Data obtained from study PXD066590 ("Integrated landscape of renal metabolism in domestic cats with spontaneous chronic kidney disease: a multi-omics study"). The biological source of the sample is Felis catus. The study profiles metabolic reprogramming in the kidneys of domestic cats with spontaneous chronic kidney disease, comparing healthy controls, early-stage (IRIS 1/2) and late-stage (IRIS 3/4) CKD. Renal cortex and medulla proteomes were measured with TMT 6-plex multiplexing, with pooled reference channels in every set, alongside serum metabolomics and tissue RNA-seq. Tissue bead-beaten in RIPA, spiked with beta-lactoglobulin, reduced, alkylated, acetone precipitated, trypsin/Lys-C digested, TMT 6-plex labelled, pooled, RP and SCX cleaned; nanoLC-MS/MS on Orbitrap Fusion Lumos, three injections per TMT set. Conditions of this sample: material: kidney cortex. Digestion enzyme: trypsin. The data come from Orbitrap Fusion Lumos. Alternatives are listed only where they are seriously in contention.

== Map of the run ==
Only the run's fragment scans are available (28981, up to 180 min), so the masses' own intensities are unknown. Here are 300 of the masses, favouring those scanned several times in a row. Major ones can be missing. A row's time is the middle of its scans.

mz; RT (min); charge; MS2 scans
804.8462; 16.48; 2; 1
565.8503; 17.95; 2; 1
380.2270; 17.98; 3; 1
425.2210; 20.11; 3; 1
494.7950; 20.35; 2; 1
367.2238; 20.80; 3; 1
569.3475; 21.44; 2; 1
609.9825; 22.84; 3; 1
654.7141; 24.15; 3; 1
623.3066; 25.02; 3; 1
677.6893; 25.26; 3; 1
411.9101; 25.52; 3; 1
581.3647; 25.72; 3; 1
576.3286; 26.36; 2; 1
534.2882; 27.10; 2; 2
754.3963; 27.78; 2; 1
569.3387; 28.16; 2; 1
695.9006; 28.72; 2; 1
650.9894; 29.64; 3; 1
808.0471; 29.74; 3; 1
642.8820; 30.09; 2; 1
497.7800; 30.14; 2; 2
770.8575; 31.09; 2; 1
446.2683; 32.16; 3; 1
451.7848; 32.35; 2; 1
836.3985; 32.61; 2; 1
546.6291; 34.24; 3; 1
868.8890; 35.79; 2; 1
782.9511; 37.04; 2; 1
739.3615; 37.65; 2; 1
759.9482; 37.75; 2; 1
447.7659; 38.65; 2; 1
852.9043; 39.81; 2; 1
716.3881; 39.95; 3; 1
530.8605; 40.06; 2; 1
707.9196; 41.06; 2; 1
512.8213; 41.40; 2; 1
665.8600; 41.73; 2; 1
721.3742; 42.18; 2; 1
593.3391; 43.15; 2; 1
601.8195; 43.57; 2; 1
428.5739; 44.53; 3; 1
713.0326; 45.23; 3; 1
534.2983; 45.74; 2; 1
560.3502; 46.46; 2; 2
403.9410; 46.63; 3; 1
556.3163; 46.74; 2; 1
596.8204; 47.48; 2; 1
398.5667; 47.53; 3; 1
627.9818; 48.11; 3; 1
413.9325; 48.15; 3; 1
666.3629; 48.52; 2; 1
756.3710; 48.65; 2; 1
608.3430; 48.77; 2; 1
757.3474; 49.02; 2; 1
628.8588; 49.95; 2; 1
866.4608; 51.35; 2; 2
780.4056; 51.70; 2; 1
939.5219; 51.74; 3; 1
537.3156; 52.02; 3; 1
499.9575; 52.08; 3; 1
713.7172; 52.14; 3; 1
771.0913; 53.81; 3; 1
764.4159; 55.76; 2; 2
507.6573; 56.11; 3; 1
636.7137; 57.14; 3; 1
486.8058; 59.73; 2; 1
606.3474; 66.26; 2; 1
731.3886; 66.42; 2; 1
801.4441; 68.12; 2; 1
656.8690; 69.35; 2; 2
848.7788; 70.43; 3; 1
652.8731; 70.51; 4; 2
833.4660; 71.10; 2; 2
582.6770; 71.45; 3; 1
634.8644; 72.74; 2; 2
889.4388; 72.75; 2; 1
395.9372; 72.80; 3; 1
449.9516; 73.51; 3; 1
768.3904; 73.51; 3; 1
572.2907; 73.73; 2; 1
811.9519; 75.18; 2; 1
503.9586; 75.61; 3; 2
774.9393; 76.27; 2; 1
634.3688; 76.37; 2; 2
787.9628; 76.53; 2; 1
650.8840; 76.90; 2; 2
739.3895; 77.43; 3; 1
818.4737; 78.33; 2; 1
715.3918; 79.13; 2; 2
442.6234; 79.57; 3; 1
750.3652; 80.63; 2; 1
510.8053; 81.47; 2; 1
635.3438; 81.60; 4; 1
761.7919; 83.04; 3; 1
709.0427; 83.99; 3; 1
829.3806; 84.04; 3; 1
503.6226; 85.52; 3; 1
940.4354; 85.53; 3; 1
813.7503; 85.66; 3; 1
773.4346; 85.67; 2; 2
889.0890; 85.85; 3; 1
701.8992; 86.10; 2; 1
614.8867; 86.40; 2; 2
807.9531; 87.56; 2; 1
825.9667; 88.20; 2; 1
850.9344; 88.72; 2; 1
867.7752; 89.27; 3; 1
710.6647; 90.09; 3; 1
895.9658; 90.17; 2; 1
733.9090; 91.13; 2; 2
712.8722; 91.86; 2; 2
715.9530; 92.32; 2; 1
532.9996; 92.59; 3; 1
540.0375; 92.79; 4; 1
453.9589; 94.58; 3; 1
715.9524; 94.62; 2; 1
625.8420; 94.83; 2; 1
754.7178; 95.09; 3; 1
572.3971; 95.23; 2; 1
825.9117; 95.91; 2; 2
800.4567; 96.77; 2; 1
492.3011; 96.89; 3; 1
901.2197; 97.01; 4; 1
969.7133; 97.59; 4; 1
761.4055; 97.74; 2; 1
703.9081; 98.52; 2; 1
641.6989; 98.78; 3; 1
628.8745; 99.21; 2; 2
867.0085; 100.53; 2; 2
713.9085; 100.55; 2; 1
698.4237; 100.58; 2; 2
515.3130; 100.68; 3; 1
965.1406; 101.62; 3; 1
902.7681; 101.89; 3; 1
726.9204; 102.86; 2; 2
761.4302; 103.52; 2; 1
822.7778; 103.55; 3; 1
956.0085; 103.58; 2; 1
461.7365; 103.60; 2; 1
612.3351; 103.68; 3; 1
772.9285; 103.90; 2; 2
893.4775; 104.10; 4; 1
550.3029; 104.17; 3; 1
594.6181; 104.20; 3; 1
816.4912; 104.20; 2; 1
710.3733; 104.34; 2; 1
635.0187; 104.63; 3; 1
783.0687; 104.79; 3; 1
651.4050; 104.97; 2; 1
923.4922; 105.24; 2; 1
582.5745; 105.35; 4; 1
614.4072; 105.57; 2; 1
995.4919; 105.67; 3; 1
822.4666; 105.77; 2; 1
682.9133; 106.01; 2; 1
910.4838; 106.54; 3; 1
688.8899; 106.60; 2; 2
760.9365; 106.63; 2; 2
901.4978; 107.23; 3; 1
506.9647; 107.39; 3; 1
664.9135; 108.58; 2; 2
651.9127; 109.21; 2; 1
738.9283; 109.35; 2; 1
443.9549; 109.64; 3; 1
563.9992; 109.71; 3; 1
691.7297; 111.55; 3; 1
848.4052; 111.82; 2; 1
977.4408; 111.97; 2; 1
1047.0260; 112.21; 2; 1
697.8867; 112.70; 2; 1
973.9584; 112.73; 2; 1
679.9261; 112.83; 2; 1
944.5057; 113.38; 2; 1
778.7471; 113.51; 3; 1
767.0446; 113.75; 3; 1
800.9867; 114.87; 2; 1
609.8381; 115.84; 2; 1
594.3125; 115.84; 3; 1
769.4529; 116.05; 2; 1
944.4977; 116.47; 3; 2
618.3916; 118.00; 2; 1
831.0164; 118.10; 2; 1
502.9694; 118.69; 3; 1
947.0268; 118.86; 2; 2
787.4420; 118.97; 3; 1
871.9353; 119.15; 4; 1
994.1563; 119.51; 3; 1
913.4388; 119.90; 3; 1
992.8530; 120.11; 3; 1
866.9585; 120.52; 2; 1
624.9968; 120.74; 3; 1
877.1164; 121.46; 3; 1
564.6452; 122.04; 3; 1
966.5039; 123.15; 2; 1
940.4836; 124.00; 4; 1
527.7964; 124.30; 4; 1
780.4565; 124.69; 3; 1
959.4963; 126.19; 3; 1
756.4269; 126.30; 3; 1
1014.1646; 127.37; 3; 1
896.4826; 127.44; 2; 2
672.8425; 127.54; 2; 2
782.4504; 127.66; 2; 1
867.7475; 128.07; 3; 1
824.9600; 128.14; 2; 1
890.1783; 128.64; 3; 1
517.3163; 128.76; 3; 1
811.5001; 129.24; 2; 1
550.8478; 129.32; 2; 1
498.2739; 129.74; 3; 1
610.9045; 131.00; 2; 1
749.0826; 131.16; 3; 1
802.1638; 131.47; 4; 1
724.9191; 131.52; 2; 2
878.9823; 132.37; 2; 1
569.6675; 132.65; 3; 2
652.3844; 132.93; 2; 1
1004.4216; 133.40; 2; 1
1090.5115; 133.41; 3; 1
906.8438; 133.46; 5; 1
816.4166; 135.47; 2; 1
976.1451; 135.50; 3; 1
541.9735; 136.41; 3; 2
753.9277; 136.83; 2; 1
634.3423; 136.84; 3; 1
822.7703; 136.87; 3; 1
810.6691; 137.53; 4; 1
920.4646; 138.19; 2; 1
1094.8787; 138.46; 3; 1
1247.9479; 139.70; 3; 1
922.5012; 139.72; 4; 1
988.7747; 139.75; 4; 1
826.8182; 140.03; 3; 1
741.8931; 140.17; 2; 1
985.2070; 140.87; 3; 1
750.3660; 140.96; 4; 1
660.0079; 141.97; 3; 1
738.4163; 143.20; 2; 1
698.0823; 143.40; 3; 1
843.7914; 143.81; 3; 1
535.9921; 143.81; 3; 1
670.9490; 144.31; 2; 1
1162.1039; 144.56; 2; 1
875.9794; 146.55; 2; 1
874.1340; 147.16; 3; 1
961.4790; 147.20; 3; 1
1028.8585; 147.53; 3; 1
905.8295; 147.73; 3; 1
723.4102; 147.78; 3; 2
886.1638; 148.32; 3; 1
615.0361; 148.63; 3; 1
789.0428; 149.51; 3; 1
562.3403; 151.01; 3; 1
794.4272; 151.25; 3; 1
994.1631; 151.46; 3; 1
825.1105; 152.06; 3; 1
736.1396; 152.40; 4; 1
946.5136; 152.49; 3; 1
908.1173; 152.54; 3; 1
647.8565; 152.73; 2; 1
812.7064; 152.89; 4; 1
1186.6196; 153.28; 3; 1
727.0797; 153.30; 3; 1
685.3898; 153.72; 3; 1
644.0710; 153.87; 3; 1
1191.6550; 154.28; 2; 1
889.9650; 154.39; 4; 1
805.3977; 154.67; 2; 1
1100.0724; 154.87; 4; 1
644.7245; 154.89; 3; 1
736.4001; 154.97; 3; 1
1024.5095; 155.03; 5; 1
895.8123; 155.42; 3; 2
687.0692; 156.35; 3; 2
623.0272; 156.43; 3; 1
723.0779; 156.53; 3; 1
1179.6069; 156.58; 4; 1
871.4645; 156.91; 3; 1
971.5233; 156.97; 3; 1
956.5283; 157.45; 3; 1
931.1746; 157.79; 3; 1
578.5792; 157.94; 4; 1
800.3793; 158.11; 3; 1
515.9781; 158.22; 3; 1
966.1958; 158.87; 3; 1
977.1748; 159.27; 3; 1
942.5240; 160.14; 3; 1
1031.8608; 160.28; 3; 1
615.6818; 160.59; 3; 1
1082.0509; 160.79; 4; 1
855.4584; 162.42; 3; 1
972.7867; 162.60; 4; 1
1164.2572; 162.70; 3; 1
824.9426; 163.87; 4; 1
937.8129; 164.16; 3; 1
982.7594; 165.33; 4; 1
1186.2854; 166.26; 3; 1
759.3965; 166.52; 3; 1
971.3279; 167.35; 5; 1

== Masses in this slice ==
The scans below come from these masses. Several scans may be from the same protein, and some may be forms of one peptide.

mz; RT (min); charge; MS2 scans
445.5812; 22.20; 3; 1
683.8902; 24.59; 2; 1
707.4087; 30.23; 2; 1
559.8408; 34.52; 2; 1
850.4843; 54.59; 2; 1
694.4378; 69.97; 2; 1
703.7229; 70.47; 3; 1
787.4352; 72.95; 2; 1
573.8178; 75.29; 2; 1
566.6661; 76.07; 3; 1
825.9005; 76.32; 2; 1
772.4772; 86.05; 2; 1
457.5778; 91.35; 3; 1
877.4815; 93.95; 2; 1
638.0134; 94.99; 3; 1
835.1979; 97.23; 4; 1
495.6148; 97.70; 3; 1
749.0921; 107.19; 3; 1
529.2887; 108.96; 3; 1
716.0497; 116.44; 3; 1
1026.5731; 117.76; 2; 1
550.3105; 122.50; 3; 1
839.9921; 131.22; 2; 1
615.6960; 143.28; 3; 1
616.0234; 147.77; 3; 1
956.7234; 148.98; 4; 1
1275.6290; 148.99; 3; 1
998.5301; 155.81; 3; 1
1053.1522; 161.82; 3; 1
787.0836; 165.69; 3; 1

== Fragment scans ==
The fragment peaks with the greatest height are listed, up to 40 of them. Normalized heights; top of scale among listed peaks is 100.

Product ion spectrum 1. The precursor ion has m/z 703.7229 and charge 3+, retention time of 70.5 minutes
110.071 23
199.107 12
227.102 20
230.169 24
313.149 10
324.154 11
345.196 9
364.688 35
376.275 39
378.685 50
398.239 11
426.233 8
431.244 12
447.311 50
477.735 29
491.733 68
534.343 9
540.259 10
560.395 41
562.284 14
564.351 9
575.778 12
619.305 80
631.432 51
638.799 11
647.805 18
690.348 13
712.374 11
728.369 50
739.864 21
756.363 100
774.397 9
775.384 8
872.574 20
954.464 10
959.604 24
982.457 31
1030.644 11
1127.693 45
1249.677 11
Assignment: [TMT6plex]-SNMGHPEPASGLAALAK[TMT6plex], 99%
Fragment ions:
mz,ion
110.071,immonium H
199.107,int(PE-CO)
227.102,int(PE)
230.169,whole tag
313.149,int(PASG)
324.154,int(PEP)
376.275,y1
378.685,b5²⁺
426.233,int(PASGL)
431.244,b2
447.311,y2
491.733,b7²⁺
540.259,b8²⁺
560.395,y3
562.284,b3
564.351,y10²⁺
575.778,b9²⁺
619.305,b4
631.432,y4
638.799,b11-H2O²⁺
647.805,b11²⁺
728.369,a5
739.864,b13²⁺
756.363,b5
775.384,b14²⁺
872.574,y7
954.464,a7
959.604,y8
982.457,b7
1030.644,y9
1127.693,y10

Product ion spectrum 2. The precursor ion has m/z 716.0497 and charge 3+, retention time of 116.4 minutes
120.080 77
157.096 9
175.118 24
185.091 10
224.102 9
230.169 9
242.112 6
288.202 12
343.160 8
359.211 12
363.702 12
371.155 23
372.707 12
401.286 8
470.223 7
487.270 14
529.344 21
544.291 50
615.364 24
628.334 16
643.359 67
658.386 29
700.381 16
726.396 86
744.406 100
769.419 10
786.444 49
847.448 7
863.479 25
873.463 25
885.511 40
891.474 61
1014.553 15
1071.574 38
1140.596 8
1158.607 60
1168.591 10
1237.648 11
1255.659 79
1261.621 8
Assignment: [TMT6plex]-EQGVTFPSGEVQEQLIR, 99%
Fragment ions:
mz,ion
120.080,immonium F
157.096,int(GV)
175.118,y1
185.091,int(PS)
224.102,int(PSG-H2O)
230.169,whole tag
242.112,int(PSG)
288.202,y2
359.211,b1
371.155,int(PSGE)
401.286,y3
470.223,int(PSGEV)
487.270,b2
529.344,y4
544.291,b3
615.364,a4
628.334,y11²⁺
643.359,b4
658.386,y5
726.396,b5-H2O
744.406,b5
769.419,y6-NH3
786.444,y6
863.479,a6
873.463,b6-H2O
885.511,y7
891.474,b6
1014.553,y8
1071.574,y9
1140.596,y10-H2O
1158.607,y10
1237.648,y11-H2O
1255.659,y11
1261.621,b10

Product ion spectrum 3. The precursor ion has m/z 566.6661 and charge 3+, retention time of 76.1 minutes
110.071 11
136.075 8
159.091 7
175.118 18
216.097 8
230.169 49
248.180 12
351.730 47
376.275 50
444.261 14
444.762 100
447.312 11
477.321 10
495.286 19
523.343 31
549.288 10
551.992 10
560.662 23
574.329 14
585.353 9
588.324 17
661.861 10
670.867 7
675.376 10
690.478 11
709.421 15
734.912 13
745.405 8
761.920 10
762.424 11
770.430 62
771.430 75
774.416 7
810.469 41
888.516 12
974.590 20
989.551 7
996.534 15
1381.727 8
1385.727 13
Assignment: [TMT6plex]-K[TMT6plex]DADTWFK[TMT6plex], 99%
Fragment ions:
mz,ion
159.091,immonium W
230.169,whole tag
351.730,b2²⁺
376.275,y1
444.762,b4²⁺
495.286,b5²⁺
523.343,y2
560.662,parent-H2O³⁺
588.324,b6²⁺
661.861,b7²⁺
709.421,y3
810.469,y4
888.516,b4
996.534,y6

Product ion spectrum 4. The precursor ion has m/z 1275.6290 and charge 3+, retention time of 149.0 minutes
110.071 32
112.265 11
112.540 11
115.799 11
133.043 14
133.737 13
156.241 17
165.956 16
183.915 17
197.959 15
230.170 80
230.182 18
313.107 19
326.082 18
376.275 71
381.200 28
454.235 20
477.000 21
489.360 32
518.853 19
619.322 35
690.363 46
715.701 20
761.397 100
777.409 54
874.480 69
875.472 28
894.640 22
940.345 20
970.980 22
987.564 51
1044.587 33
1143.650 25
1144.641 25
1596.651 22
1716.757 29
Assignment: [TMT6plex]-SSQSAALLGVTDHGPSC[Carbamidomethyl]APLQMFTEEEMMIK[TMT6plex] at M+1, 85%
Fragment ions:
mz,ion
110.071,immonium H
133.043,immonium C(cam)
230.170,whole tag
376.275,y1
489.360,y2
619.322,b4
690.363,b5
761.397,b6
777.409,b14²⁺
874.480,b7
987.564,b8
1044.587,b9
1143.650,b10

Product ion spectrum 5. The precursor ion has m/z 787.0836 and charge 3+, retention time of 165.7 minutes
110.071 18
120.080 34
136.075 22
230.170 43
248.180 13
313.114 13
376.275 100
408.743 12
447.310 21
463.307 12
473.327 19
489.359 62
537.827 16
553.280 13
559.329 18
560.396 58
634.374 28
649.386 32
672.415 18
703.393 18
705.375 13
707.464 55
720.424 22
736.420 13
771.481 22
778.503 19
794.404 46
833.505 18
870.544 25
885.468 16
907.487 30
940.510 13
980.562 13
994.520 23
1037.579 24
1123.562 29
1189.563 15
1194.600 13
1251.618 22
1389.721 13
Assignment: [TMT6plex]-IGSFC[Carbamidomethyl]LSEAGAGSDAFALK[TMT6plex], 99%
Fragment ions:
mz,ion
120.080,immonium F
230.170,whole tag
376.275,y1
489.359,y2
560.396,y3
634.374,b4
707.464,y4
778.503,y5
794.404,b5
907.487,b6
980.562,y7
994.520,b7
1037.579,y8
1123.562,b8
1194.600,b9
1251.618,b10

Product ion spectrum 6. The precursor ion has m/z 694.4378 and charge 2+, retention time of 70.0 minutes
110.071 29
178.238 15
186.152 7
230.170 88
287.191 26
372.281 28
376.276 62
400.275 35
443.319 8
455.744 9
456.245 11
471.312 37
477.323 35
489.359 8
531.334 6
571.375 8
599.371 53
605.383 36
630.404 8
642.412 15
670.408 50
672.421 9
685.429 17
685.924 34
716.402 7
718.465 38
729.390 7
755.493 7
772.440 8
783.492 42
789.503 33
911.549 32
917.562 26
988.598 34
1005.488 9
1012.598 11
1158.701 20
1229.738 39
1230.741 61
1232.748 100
Assignment: [TMT6plex]-GLAQALQTK[TMT6plex], 99%
Fragment ions:
mz,ion
230.170,whole tag
287.191,b1
372.281,a2
376.276,y1
400.275,b2
443.319,a3
471.312,b3
477.323,y2
571.375,a4
599.371,b4
605.383,y3
642.412,a5
670.408,b5
685.429,parent-H2O²⁺
685.924,parent-NH3²⁺
718.465,y4
755.493,a6
783.492,b6
789.503,y5
911.549,b7
917.562,y6
988.598,y7
1012.598,b8

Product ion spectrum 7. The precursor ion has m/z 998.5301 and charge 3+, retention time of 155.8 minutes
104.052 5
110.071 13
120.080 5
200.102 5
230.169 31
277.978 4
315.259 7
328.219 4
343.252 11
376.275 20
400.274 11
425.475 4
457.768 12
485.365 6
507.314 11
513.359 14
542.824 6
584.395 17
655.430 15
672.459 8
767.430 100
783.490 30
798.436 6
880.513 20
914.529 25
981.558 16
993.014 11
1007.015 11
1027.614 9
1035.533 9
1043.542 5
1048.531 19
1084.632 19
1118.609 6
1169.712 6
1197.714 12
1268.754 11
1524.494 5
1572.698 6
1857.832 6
Assignment: [TMT6plex]-IGIAAQMLGLAQGC[Carbamidomethyl]FDHTIPYMK[TMT6plex], 99%
Fragment ions:
mz,ion
104.052,immonium M
110.071,immonium H
120.080,immonium F
200.102,int(AQ)
230.169,whole tag
315.259,a1
343.252,b1
376.275,y1
400.274,b2
485.365,a3
507.314,y2
513.359,b3
584.395,b4
655.430,b5
767.430,y4
783.490,b6
880.513,y5
914.529,b7
981.558,y6
1007.015,b17²⁺
1027.614,b8
1048.531,b18-H2O²⁺
1084.632,b9
1118.609,y7
1197.714,b10
1268.754,b11

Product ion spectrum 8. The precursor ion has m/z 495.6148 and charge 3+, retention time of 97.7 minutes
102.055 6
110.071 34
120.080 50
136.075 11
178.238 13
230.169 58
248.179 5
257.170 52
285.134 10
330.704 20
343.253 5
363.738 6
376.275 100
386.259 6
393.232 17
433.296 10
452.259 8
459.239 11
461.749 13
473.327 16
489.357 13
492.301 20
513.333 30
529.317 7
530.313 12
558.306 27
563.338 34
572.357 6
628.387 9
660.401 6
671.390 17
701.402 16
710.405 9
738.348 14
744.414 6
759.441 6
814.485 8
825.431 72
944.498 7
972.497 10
Assignment: [TMT6plex]-YVAFDFHK[TMT6plex], 99%
Fragment ions:
mz,ion
110.071,immonium H
120.080,immonium F
136.075,immonium Y
230.169,whole tag
257.170,y2²⁺
285.134,int(FH)
330.704,y3²⁺
376.275,y1
393.232,b1
461.749,y5²⁺
492.301,b2
513.333,y2
563.338,b3
660.401,y3
710.405,b4
825.431,b5
972.497,b6

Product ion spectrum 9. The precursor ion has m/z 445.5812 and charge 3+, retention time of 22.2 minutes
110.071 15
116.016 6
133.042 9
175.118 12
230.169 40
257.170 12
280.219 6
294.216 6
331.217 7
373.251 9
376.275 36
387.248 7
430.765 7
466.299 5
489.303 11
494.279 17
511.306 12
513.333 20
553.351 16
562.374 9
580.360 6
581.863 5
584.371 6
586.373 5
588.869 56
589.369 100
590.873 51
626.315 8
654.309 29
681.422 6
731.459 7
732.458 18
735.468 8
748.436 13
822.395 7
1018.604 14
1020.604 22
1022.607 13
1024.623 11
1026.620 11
Assignment: [TMT6plex]-TYC[Carbamidomethyl]PAHK[TMT6plex], 99%
Fragment ions:
mz,ion
110.071,immonium H
133.042,immonium C(cam)
230.169,whole tag
257.170,y2²⁺
331.217,b1
376.275,y1
494.279,b2
513.333,y2
584.371,y3
626.315,a3
654.309,b3
681.422,y4
822.395,b5

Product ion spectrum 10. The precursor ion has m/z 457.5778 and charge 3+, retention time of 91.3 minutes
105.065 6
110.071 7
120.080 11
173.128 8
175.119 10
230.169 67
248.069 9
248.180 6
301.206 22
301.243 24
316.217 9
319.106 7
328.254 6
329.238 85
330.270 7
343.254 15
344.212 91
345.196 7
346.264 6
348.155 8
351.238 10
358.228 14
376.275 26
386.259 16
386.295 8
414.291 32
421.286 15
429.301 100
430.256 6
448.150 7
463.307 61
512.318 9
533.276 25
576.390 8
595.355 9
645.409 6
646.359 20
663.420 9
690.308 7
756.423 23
Assignment: SC[Carbamidomethyl]AEFLSLSK[TMT6plex], 99%
Fragment ions:
mz,ion
120.080,immonium F
230.169,whole tag
248.069,b2
319.106,b3
376.275,y1
448.150,b4
463.307,y2
576.390,y3
645.409,y4-H2O
663.420,y4

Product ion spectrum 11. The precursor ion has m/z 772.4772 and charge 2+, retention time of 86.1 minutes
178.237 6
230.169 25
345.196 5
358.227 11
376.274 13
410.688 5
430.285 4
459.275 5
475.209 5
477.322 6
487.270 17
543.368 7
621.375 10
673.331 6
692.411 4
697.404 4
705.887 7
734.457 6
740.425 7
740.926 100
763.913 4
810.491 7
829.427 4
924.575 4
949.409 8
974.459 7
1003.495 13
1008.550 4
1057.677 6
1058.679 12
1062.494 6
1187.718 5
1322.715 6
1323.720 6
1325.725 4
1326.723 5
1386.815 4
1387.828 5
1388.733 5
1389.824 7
Assignment: [TMT6plex]-QEPLLIGSTK[TMT6plex], 99%
Fragment ions:
mz,ion
230.169,whole tag
358.227,b1
376.274,y1
459.275,a2
477.322,y2
487.270,b2
621.375,y4
697.404,b4
734.457,y5
810.491,b5
1057.677,y8

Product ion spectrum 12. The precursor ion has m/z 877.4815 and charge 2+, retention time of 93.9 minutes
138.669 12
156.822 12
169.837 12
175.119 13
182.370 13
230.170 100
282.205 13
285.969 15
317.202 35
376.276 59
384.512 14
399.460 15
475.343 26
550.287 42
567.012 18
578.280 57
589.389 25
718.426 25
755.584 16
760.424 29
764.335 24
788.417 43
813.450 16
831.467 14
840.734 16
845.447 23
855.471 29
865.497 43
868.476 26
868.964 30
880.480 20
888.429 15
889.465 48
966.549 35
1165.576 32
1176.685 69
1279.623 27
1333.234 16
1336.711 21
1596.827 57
Assignment: [TMT6plex]-STC[Carbamidomethyl]PLTFENVK[TMT6plex], 99%
Fragment ions:
mz,ion
230.170,whole tag
317.202,b1
376.276,y1
475.343,y2
550.287,a3
578.280,b3
589.389,y3
718.426,y4
760.424,a5
788.417,b5
865.497,y5
868.476,parent-H2O²⁺
868.964,parent-NH3²⁺
889.465,b6
966.549,y6
1165.576,b8
1176.685,y8
1279.623,b9
1336.711,y9

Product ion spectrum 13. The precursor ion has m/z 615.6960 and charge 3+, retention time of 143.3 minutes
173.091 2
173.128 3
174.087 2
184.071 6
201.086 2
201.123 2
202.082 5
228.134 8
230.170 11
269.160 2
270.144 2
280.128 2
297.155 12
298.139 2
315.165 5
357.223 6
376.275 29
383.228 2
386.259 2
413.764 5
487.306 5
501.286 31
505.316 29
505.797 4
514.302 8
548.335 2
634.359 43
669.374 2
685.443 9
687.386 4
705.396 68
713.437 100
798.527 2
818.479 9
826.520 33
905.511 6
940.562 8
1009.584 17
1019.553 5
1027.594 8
Assignment: [TMT6plex]-GVDLVLNSLAEEK[TMT6plex], 99%
Fragment ions:
mz,ion
173.091,int(AE-CO)
173.128,int(SL-CO)
174.087,int(NS-CO)
184.071,int(NS-H2O)
201.086,int(AE)
201.123,int(SL)
202.082,int(NS)
228.134,int(LN)
230.170,whole tag
297.155,int(LNS-H2O)
315.165,int(LNS)
376.275,y1
386.259,b2
487.306,y2-H2O
501.286,b3
505.316,y2
634.359,y3
685.443,a5
687.386,y4-H2O
705.396,y4
713.437,b5
798.527,a6
818.479,y5
826.520,b6
905.511,y6
940.562,b7
1009.584,b8-H2O
1019.553,y7
1027.594,b8

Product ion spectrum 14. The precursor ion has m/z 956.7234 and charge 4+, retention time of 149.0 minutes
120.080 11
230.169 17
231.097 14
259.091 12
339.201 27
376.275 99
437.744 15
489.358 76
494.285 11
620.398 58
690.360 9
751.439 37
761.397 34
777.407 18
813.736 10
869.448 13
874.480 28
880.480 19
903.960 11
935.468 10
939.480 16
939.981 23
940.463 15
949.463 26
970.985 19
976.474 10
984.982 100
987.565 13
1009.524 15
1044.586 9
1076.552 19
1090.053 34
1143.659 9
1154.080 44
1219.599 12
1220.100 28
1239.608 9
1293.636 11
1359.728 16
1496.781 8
Assignment: [TMT6plex]-SSQSAALLGVTDHGPSC[Carbamidomethyl]APLQMFTEEEMMIK[TMT6plex], 99%
Fragment ions:
mz,ion
120.080,immonium F
230.169,whole tag
231.097,int(TE)
259.091,int(EE)
339.201,int(PLQ)
376.275,y1
489.358,y2
620.398,y3
690.360,b5
751.439,y4
761.397,b6
777.407,b14²⁺
869.448,b16²⁺
874.480,b7
880.480,y5
940.463,b17-H2O²⁺
949.463,b17²⁺
976.474,b18-NH3²⁺
984.982,b18²⁺
987.565,b8
1009.524,y6
1044.586,b9
1090.053,b20²⁺
1143.659,b10
1154.080,b21²⁺
1219.599,b22²⁺
1220.100,b22²⁺ iso1
1239.608,y8
1359.728,b12
1496.781,b13

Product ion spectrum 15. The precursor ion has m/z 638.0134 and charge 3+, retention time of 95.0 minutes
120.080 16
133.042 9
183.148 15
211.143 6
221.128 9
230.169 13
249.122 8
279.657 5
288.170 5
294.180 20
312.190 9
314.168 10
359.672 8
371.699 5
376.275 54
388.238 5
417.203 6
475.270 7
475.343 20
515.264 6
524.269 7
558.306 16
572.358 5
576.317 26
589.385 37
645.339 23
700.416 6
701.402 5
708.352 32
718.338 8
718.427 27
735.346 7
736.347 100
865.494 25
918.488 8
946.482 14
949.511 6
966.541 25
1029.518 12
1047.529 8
Compared with scan 12, this peptide measures about 158.07 Da heavier. Shared peaks include scan 12's y1, y2, y3, y4, y5 and y6. Shifted by that mass: scan 12's b1 to 475.270 (b3 here), b3 to 736.347 (b5 here), b5 to 946.482 (b7 here), b6 to 1047.529 (b8 here).
Assignment: [TMT6plex]-ASSTC[Carbamidomethyl]PLTFENVK[TMT6plex], 99%
Fragment ions:
mz,ion
120.080,immonium F
133.042,immonium C(cam)
183.148,int(PL-CO)
211.143,int(PL)
221.128,int(TF-CO)
230.169,whole tag
249.122,int(TF)
294.180,int(PLT-H2O)
312.190,int(PLT)
376.275,y1
388.238,b2
475.270,b3
475.343,y2
558.306,b4-H2O
572.358,y3-NH3
576.317,b4
589.385,y3
700.416,y4-H2O
701.402,y4-NH3
708.352,a5
718.338,b5-H2O
718.427,y4
736.347,b5
865.494,y5
918.488,a7
946.482,b7
949.511,y6-NH3
966.541,y6
1029.518,b8-H2O
1047.529,b8

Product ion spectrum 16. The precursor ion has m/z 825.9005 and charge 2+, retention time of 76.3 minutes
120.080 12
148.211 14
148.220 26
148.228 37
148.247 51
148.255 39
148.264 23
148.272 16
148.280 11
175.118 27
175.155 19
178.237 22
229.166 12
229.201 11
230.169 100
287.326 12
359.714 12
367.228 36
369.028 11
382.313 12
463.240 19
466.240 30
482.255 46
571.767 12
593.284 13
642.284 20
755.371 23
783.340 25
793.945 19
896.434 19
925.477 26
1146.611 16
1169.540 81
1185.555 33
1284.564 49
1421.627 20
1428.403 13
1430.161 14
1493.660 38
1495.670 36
Assignment: [TMT6plex]-HDC[Carbamidomethyl]LLGMEFSGR, 99%
Fragment ions:
mz,ion
120.080,immonium F
175.118,y1
230.169,whole tag
367.228,b1
463.240,b6²⁺
466.240,y4
482.255,b2
593.284,b8²⁺
642.284,b3
755.371,b4
783.340,y7
896.434,y8
925.477,b6
1169.540,y10
1185.555,b8
1284.564,y11

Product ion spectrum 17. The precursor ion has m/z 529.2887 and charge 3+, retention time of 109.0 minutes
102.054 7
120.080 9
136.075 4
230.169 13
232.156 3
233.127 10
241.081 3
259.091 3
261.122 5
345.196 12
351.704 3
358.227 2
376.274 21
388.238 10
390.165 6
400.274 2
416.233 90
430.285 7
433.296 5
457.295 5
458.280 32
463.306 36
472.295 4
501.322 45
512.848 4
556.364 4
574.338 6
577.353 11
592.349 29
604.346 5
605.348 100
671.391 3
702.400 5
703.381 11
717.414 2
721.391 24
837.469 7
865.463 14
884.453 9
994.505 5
Assignment: [TMT6plex]-DLFPYEESK[TMT6plex], 99%
Fragment ions:
mz,ion
102.054,immonium E
120.080,immonium F
136.075,immonium Y
230.169,whole tag
232.156,y2²⁺
233.127,int(PY-CO)
241.081,int(EE-H2O)
259.091,int(EE)
261.122,int(PY)
345.196,b1
376.274,y1
390.165,int(PYE)
430.285,a2
458.280,b2
463.306,y2
574.338,y3-H2O
577.353,a3
592.349,y3
605.348,b3
702.400,b4
703.381,y4-H2O
721.391,y4
837.469,a5
865.463,b5
884.453,y5
994.505,b6

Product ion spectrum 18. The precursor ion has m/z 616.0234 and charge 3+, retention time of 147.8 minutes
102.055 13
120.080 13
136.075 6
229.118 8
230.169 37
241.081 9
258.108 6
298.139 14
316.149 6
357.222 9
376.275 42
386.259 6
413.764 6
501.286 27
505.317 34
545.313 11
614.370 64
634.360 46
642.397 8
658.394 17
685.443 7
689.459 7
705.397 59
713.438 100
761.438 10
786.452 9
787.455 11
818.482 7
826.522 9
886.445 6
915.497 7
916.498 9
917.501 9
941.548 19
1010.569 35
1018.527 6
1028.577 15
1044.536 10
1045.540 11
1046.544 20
Compared with scan 13, this peptide measures about 0.98 Da heavier. Shared peaks include that scan's b3, b5, b6, y1, y2, y3, y4 and y5. Moved by the same mass: scan 13's b7 to 941.548, b8 to 1028.577.
Assignment: [TMT6plex]-GVDLVLN[Deamidated]SLAEEK[TMT6plex], 99%
Fragment ions:
mz,ion
102.055,immonium E
229.118,int(DL)
230.169,whole tag
298.139,int(LN[Deamidated]S-H2O)
316.149,int(LN[Deamidated]S)
376.275,y1
386.259,b2
501.286,b3
505.317,y2
614.370,b4
634.360,y3
685.443,a5
705.397,y4
713.438,b5
818.482,y5
826.522,b6
941.548,b7
1010.569,b8-H2O
1028.577,b8

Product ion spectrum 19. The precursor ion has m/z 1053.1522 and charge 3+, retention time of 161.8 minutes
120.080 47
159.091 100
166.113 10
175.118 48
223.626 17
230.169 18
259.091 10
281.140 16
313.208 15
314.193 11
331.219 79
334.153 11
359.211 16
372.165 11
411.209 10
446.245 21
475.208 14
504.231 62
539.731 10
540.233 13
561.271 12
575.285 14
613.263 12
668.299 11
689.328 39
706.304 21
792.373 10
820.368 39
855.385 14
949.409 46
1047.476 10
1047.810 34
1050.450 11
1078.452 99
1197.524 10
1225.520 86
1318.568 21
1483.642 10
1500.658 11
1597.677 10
Assignment: [TMT6plex]-ESENMEEFWANLIGGVDMVTDDDRR, 99%
Fragment ions:
mz,ion
120.080,immonium F
159.091,immonium W
166.113,y2²⁺
175.118,y1
223.626,y3²⁺
230.169,whole tag
259.091,int(EE)
281.140,y4²⁺
313.208,y2-H2O
314.193,y2-NH3
331.219,y2
334.153,int(FW)
359.211,b1
372.165,int(WAN)
446.245,b2
504.231,y8²⁺
561.271,y4
575.285,b3
668.299,y12²⁺
689.328,b4
792.373,a5
820.368,b5
949.409,b6
1047.476,parent-NH3³⁺
1047.810,parent-NH3³⁺ iso1
1050.450,a7
1078.452,b7
1197.524,a8
1225.520,b8
1318.568,y12-NH3
1483.642,b24-NH3²⁺

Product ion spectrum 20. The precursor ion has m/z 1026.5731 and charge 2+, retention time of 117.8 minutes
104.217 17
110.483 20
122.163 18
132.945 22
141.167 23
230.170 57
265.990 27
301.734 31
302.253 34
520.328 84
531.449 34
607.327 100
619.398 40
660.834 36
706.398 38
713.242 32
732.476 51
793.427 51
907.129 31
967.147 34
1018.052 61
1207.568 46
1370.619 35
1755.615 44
Assignment: [TMT6plex]-TFEVSENGNLIVSGK[TMT6plex], 99%
Fragment ions:
mz,ion
230.170,whole tag
520.328,y3
607.327,b3
619.398,y4
706.398,b4
732.476,y5
793.427,b5
1018.052,parent-NH3²⁺
1207.568,b9

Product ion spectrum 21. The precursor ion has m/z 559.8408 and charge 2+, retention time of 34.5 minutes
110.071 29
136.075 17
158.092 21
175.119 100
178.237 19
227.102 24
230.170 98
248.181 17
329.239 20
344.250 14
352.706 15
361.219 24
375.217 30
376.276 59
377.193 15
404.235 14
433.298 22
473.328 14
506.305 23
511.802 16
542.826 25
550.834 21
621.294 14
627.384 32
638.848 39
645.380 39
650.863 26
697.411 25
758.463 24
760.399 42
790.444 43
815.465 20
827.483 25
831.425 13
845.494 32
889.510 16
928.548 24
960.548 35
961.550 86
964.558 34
Assignment: [TMT6plex]-VTSQLSVR, 98%
Fragment ions:
mz,ion
158.092,y1-NH3
175.119,y1
230.170,whole tag
329.239,b1
361.219,y3
550.834,parent-H2O²⁺
645.380,b4
758.463,b5
790.444,y7
827.483,b6-H2O
845.494,b6

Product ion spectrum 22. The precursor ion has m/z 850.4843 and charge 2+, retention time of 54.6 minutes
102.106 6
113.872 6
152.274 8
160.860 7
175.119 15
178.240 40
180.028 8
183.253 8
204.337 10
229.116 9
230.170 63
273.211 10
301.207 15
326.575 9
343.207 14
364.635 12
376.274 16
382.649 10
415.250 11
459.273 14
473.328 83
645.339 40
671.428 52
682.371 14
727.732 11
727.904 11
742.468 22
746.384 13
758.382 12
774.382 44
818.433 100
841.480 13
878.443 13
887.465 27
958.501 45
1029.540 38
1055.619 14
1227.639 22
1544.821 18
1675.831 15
Assignment: [TMT6plex]-AGTAN[Deamidated]ELAAPTPK[TMT6plex], 98%
Fragment ions:
mz,ion
230.170,whole tag
273.211,a1
301.207,b1
376.274,y1
459.273,b3
473.328,y2
645.339,b5
671.428,y4
742.468,y5
746.384,a6
774.382,b6
841.480,parent-H2O²⁺
887.465,b7
958.501,b8
1029.540,b9
1055.619,y8
1227.639,b11

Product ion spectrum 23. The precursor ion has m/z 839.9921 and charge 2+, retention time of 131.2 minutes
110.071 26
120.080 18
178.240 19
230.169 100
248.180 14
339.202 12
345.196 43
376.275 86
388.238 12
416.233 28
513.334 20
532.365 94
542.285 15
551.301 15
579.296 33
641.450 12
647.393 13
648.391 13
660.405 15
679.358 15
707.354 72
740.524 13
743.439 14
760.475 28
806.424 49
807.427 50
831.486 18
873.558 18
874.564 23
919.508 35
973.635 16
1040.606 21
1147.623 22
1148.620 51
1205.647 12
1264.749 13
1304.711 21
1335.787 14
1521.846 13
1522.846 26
Assignment: [TMT6plex]-DAYQVILDGVK[TMT6plex], 99%
Fragment ions:
mz,ion
230.169,whole tag
345.196,b1
376.275,y1
388.238,a2
416.233,b2
532.365,y3
551.301,a3
579.296,b3
647.393,y4
679.358,a4
707.354,b4
760.475,y5
806.424,b5
807.427,b5 iso1
873.558,y6
919.508,b6
1147.623,b8

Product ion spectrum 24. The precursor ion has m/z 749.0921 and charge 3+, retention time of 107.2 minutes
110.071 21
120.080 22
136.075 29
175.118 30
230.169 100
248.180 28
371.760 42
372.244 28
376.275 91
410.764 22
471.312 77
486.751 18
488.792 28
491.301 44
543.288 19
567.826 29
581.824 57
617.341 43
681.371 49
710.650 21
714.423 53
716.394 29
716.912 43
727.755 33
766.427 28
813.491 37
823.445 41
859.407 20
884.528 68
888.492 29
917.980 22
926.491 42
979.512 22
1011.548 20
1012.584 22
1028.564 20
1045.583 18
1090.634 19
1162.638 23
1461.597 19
Assignment: [TMT6plex]-RVYSLQGEAQAVNVLVNR, 90%
Fragment ions:
mz,ion
136.075,immonium Y
175.118,y1
230.169,whole tag
488.792,b6²⁺
581.824,b8²⁺
617.341,b9²⁺
681.371,b10²⁺
714.423,y6
766.427,b12²⁺
813.491,y7
823.445,b13²⁺
884.528,y8
1012.584,y9
1162.638,b8

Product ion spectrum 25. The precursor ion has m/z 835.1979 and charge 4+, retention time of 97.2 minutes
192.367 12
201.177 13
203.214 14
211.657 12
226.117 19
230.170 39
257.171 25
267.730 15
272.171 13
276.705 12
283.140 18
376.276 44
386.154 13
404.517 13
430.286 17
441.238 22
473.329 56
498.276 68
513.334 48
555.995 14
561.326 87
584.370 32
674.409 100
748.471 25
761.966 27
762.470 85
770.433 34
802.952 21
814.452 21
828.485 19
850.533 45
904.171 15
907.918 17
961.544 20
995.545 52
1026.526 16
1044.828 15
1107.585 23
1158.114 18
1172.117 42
Assignment: [TMT6plex]-TVMIPGPQLK[TMT6plex]PGEDYEEPQGEAHK[TMT6plex], 99%
Fragment ions:
mz,ion
226.117,int(PQ)
230.170,whole tag
257.171,y2²⁺
283.140,int(GPQ)
376.276,y1
430.286,b2
441.238,y6-NH3²⁺
498.276,y7²⁺
513.334,y2
561.326,b3
584.370,y3
674.409,b4
762.470,b10²⁺
770.433,y5
828.485,b6
850.533,int(PGPQLK[TMT6plex])
907.918,y14²⁺
961.544,b14²⁺
995.545,y7
1172.117,b17²⁺

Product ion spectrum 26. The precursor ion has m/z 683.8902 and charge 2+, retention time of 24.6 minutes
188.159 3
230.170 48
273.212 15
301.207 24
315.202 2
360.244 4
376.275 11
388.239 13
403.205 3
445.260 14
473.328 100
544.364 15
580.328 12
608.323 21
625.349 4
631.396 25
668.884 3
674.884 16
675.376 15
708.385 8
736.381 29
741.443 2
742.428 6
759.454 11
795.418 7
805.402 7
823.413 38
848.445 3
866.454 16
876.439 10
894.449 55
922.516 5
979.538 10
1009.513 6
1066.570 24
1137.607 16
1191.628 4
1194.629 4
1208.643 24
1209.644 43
Assignment: [TMT6plex]-ASGYQSAPK[TMT6plex], 99%
Fragment ions:
mz,ion
230.170,whole tag
273.212,a1
301.207,b1
360.244,a2
376.275,y1
388.239,b2
445.260,b3
473.328,y2
544.364,y3
580.328,a4
608.323,b4
631.396,y4
674.884,parent-H2O²⁺
675.376,parent-NH3²⁺
708.385,a5
736.381,b5
741.443,y5-H2O
742.428,y5-NH3
759.454,y5
795.418,a6
805.402,b6-H2O
823.413,b6
866.454,a7
876.439,b7-H2O
894.449,b7
922.516,y6
979.538,y7
1066.570,y8

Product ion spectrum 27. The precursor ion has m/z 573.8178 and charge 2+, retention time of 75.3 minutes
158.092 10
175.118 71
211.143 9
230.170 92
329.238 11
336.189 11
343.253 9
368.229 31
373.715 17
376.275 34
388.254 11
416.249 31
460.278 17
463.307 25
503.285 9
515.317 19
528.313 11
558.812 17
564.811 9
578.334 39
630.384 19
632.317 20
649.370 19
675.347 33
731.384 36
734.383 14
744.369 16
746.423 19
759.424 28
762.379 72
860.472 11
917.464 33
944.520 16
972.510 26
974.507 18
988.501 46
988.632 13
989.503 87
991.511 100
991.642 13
Assignment: [TMT6plex]-WVC[Carbamidomethyl]SPLR, 99%
Fragment ions:
mz,ion
158.092,y1-NH3
175.118,y1
230.170,whole tag
368.229,y3-NH3
388.254,a1
416.249,b1
515.317,b2
564.811,parent-H2O²⁺
632.317,y5
675.347,b3
731.384,y6
734.383,a4
744.369,b4-H2O
762.379,b4
944.520,a6
972.510,b6

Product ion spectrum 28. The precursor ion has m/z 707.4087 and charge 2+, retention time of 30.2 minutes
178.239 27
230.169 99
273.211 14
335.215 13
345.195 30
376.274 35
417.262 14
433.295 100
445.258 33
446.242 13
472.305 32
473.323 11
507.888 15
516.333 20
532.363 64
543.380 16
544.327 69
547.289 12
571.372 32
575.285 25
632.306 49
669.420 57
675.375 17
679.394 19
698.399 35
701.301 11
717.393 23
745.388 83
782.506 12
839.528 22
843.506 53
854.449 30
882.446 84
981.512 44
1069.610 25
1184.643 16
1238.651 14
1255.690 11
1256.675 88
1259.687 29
Assignment: [TMT6plex]-DTEGLHVGK[TMT6plex], 99%
Fragment ions:
mz,ion
230.169,whole tag
335.215,y4²⁺
345.195,b1
376.274,y1
433.295,y2
446.242,b2
532.363,y3
547.289,a3
575.285,b3
632.306,b4
669.420,y4
698.399,parent-H2O²⁺
717.393,a5
745.388,b5
782.506,y5
839.528,y6
854.449,a6
882.446,b6
981.512,b7
1069.610,y8

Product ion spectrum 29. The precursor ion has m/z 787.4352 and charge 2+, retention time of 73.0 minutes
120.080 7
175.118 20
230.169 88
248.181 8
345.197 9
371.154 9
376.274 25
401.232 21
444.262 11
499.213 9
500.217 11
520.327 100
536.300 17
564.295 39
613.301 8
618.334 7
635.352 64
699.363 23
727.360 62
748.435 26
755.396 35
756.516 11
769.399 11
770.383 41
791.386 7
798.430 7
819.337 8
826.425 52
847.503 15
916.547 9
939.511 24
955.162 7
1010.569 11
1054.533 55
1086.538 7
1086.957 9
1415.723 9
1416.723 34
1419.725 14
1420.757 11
Assignment: [TMT6plex]-GNYYVIN[Deamidated]GSK[TMT6plex], 99%
Fragment ions:
mz,ion
230.169,whole tag
376.274,y1
401.232,b2
520.327,y3
536.300,a3
564.295,b3
635.352,y4
699.363,a4
727.360,b4
748.435,y5
798.430,a5
826.425,b5
847.503,y6
939.511,b6
1010.569,y7
1054.533,b7

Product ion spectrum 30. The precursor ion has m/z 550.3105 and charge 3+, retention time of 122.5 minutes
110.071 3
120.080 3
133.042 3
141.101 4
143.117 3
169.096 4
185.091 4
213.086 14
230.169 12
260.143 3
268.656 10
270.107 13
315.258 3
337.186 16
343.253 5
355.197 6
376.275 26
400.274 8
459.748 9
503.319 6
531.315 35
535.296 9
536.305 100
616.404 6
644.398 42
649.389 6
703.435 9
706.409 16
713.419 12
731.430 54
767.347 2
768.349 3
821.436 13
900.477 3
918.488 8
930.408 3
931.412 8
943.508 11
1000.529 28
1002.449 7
Assignment: [TMT6plex]-LGMLSPDGIC[Carbamidomethyl]K[TMT6plex], 99%
Fragment ions:
mz,ion
133.042,immonium C(cam)
185.091,int(SP)
213.086,int(PD)
230.169,whole tag
260.143,y2-NH3²⁺
268.656,y2²⁺
270.107,int(PDG)
315.258,a1
343.253,b1
376.275,y1
400.274,b2
459.748,y6²⁺
503.319,a3
531.315,b3
536.305,y2
616.404,a4
644.398,b4
649.389,y3
703.435,a5
706.409,y4
713.419,b5-H2O
731.430,b5
821.436,y5
900.477,y6-H2O
918.488,y6
943.508,b7
1000.529,b8

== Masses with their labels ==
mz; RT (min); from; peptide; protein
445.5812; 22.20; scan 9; [TMT6plex]-TYC[Carbamidomethyl]PAHK[TMT6plex]; FASN
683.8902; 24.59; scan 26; [TMT6plex]-ASGYQSAPK[TMT6plex]; HDGF
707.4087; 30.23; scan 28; [TMT6plex]-DTEGLHVGK[TMT6plex]; ACADSB
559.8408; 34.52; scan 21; [TMT6plex]-VTSQLSVR; MRPL45
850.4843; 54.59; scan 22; [TMT6plex]-AGTAN[Deamidated]ELAAPTPK[TMT6plex]; FASN
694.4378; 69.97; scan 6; [TMT6plex]-GLAQALQTK[TMT6plex]; FASN
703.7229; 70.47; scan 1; [TMT6plex]-SNMGHPEPASGLAALAK[TMT6plex]; FASN
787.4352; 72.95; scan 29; [TMT6plex]-GNYYVIN[Deamidated]GSK[TMT6plex]; ACADSB
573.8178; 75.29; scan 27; [TMT6plex]-WVC[Carbamidomethyl]SPLR; FASN
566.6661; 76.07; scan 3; [TMT6plex]-K[TMT6plex]DADTWFK[TMT6plex]; S100A8
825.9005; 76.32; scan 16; [TMT6plex]-HDC[Carbamidomethyl]LLGMEFSGR; FASN
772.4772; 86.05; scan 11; [TMT6plex]-QEPLLIGSTK[TMT6plex]; FASN
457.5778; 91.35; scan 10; SC[Carbamidomethyl]AEFLSLSK[TMT6plex]; ATP5PD
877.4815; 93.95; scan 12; [TMT6plex]-STC[Carbamidomethyl]PLTFENVK[TMT6plex]; ACADSB
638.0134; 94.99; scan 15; [TMT6plex]-ASSTC[Carbamidomethyl]PLTFENVK[TMT6plex]; ACADSB
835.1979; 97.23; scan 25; [TMT6plex]-TVMIPGPQLK[TMT6plex]PGEDYEEPQGEAHK[TMT6plex]; MRPL45
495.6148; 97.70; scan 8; [TMT6plex]-YVAFDFHK[TMT6plex]; SACM1L
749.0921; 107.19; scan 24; [TMT6plex]-RVYSLQGEAQAVNVLVNR; FASN
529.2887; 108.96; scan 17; [TMT6plex]-DLFPYEESK[TMT6plex]; HDGF
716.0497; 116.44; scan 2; [TMT6plex]-EQGVTFPSGEVQEQLIR; FASN
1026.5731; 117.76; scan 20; [TMT6plex]-TFEVSENGNLIVSGK[TMT6plex]; FASN
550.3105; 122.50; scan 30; [TMT6plex]-LGMLSPDGIC[Carbamidomethyl]K[TMT6plex]; FASN
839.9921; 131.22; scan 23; [TMT6plex]-DAYQVILDGVK[TMT6plex]; API5
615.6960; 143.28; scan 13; [TMT6plex]-GVDLVLNSLAEEK[TMT6plex]; FASN
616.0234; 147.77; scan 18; [TMT6plex]-GVDLVLN[Deamidated]SLAEEK[TMT6plex]; FASN
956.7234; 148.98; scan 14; [TMT6plex]-SSQSAALLGVTDHGPSC[Carbamidomethyl]APLQMFTEEEMMIK[TMT6plex]; ACADSB
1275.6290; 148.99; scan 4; [TMT6plex]-SSQSAALLGVTDHGPSC[Carbamidomethyl]APLQMFTEEEMMIK[TMT6plex] at M+1; ACADSB
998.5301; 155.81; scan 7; [TMT6plex]-IGIAAQMLGLAQGC[Carbamidomethyl]FDHTIPYMK[TMT6plex]; ACADSB
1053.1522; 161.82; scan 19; [TMT6plex]-ESENMEEFWANLIGGVDMVTDDDRR; FASN
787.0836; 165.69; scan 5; [TMT6plex]-IGSFC[Carbamidomethyl]LSEAGAGSDAFALK[TMT6plex]; ACADSB

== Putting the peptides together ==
- Scans 1, 2, 6, 9, 11, 13, 16, 18, 19, 20, 22, 24, 27 and 30: 13 peptides of Fatty acid synthase (FASN, A0ABI7YDG3). These scans cover residues 168-192, 356-366, 411-427, 470-496, 1097-1111, 1220-1237, 1298-1306, 1701-1707, 1750-1761, 1895-1907, 2034-2040 and 2350-2362 of its 2668 residues.
- Scans 4, 5, 7, 12, 14, 15, 28 and 29: 7 peptides of Short/branched chain specific acyl-CoA dehydrogenase, mitochondrial (ACADSB, A0ABI7X857). These scans cover residues 71-101, 207-225, 232-241, 276-284, 293-305 and 331-353 of its 468 residues.
- Scans 17 and 26: 2 peptides of PWWP domain-containing protein (HDGF, A0ABI7X3L9). These scans cover residues 62-70 and 97-105 of its 239 residues.
- Scans 21 and 25: 2 peptides of Large ribosomal subunit protein mL45 (MRPL45, A0ABI7XXR6). These scans cover residues 116-123 and 279-302 of its 306 residues.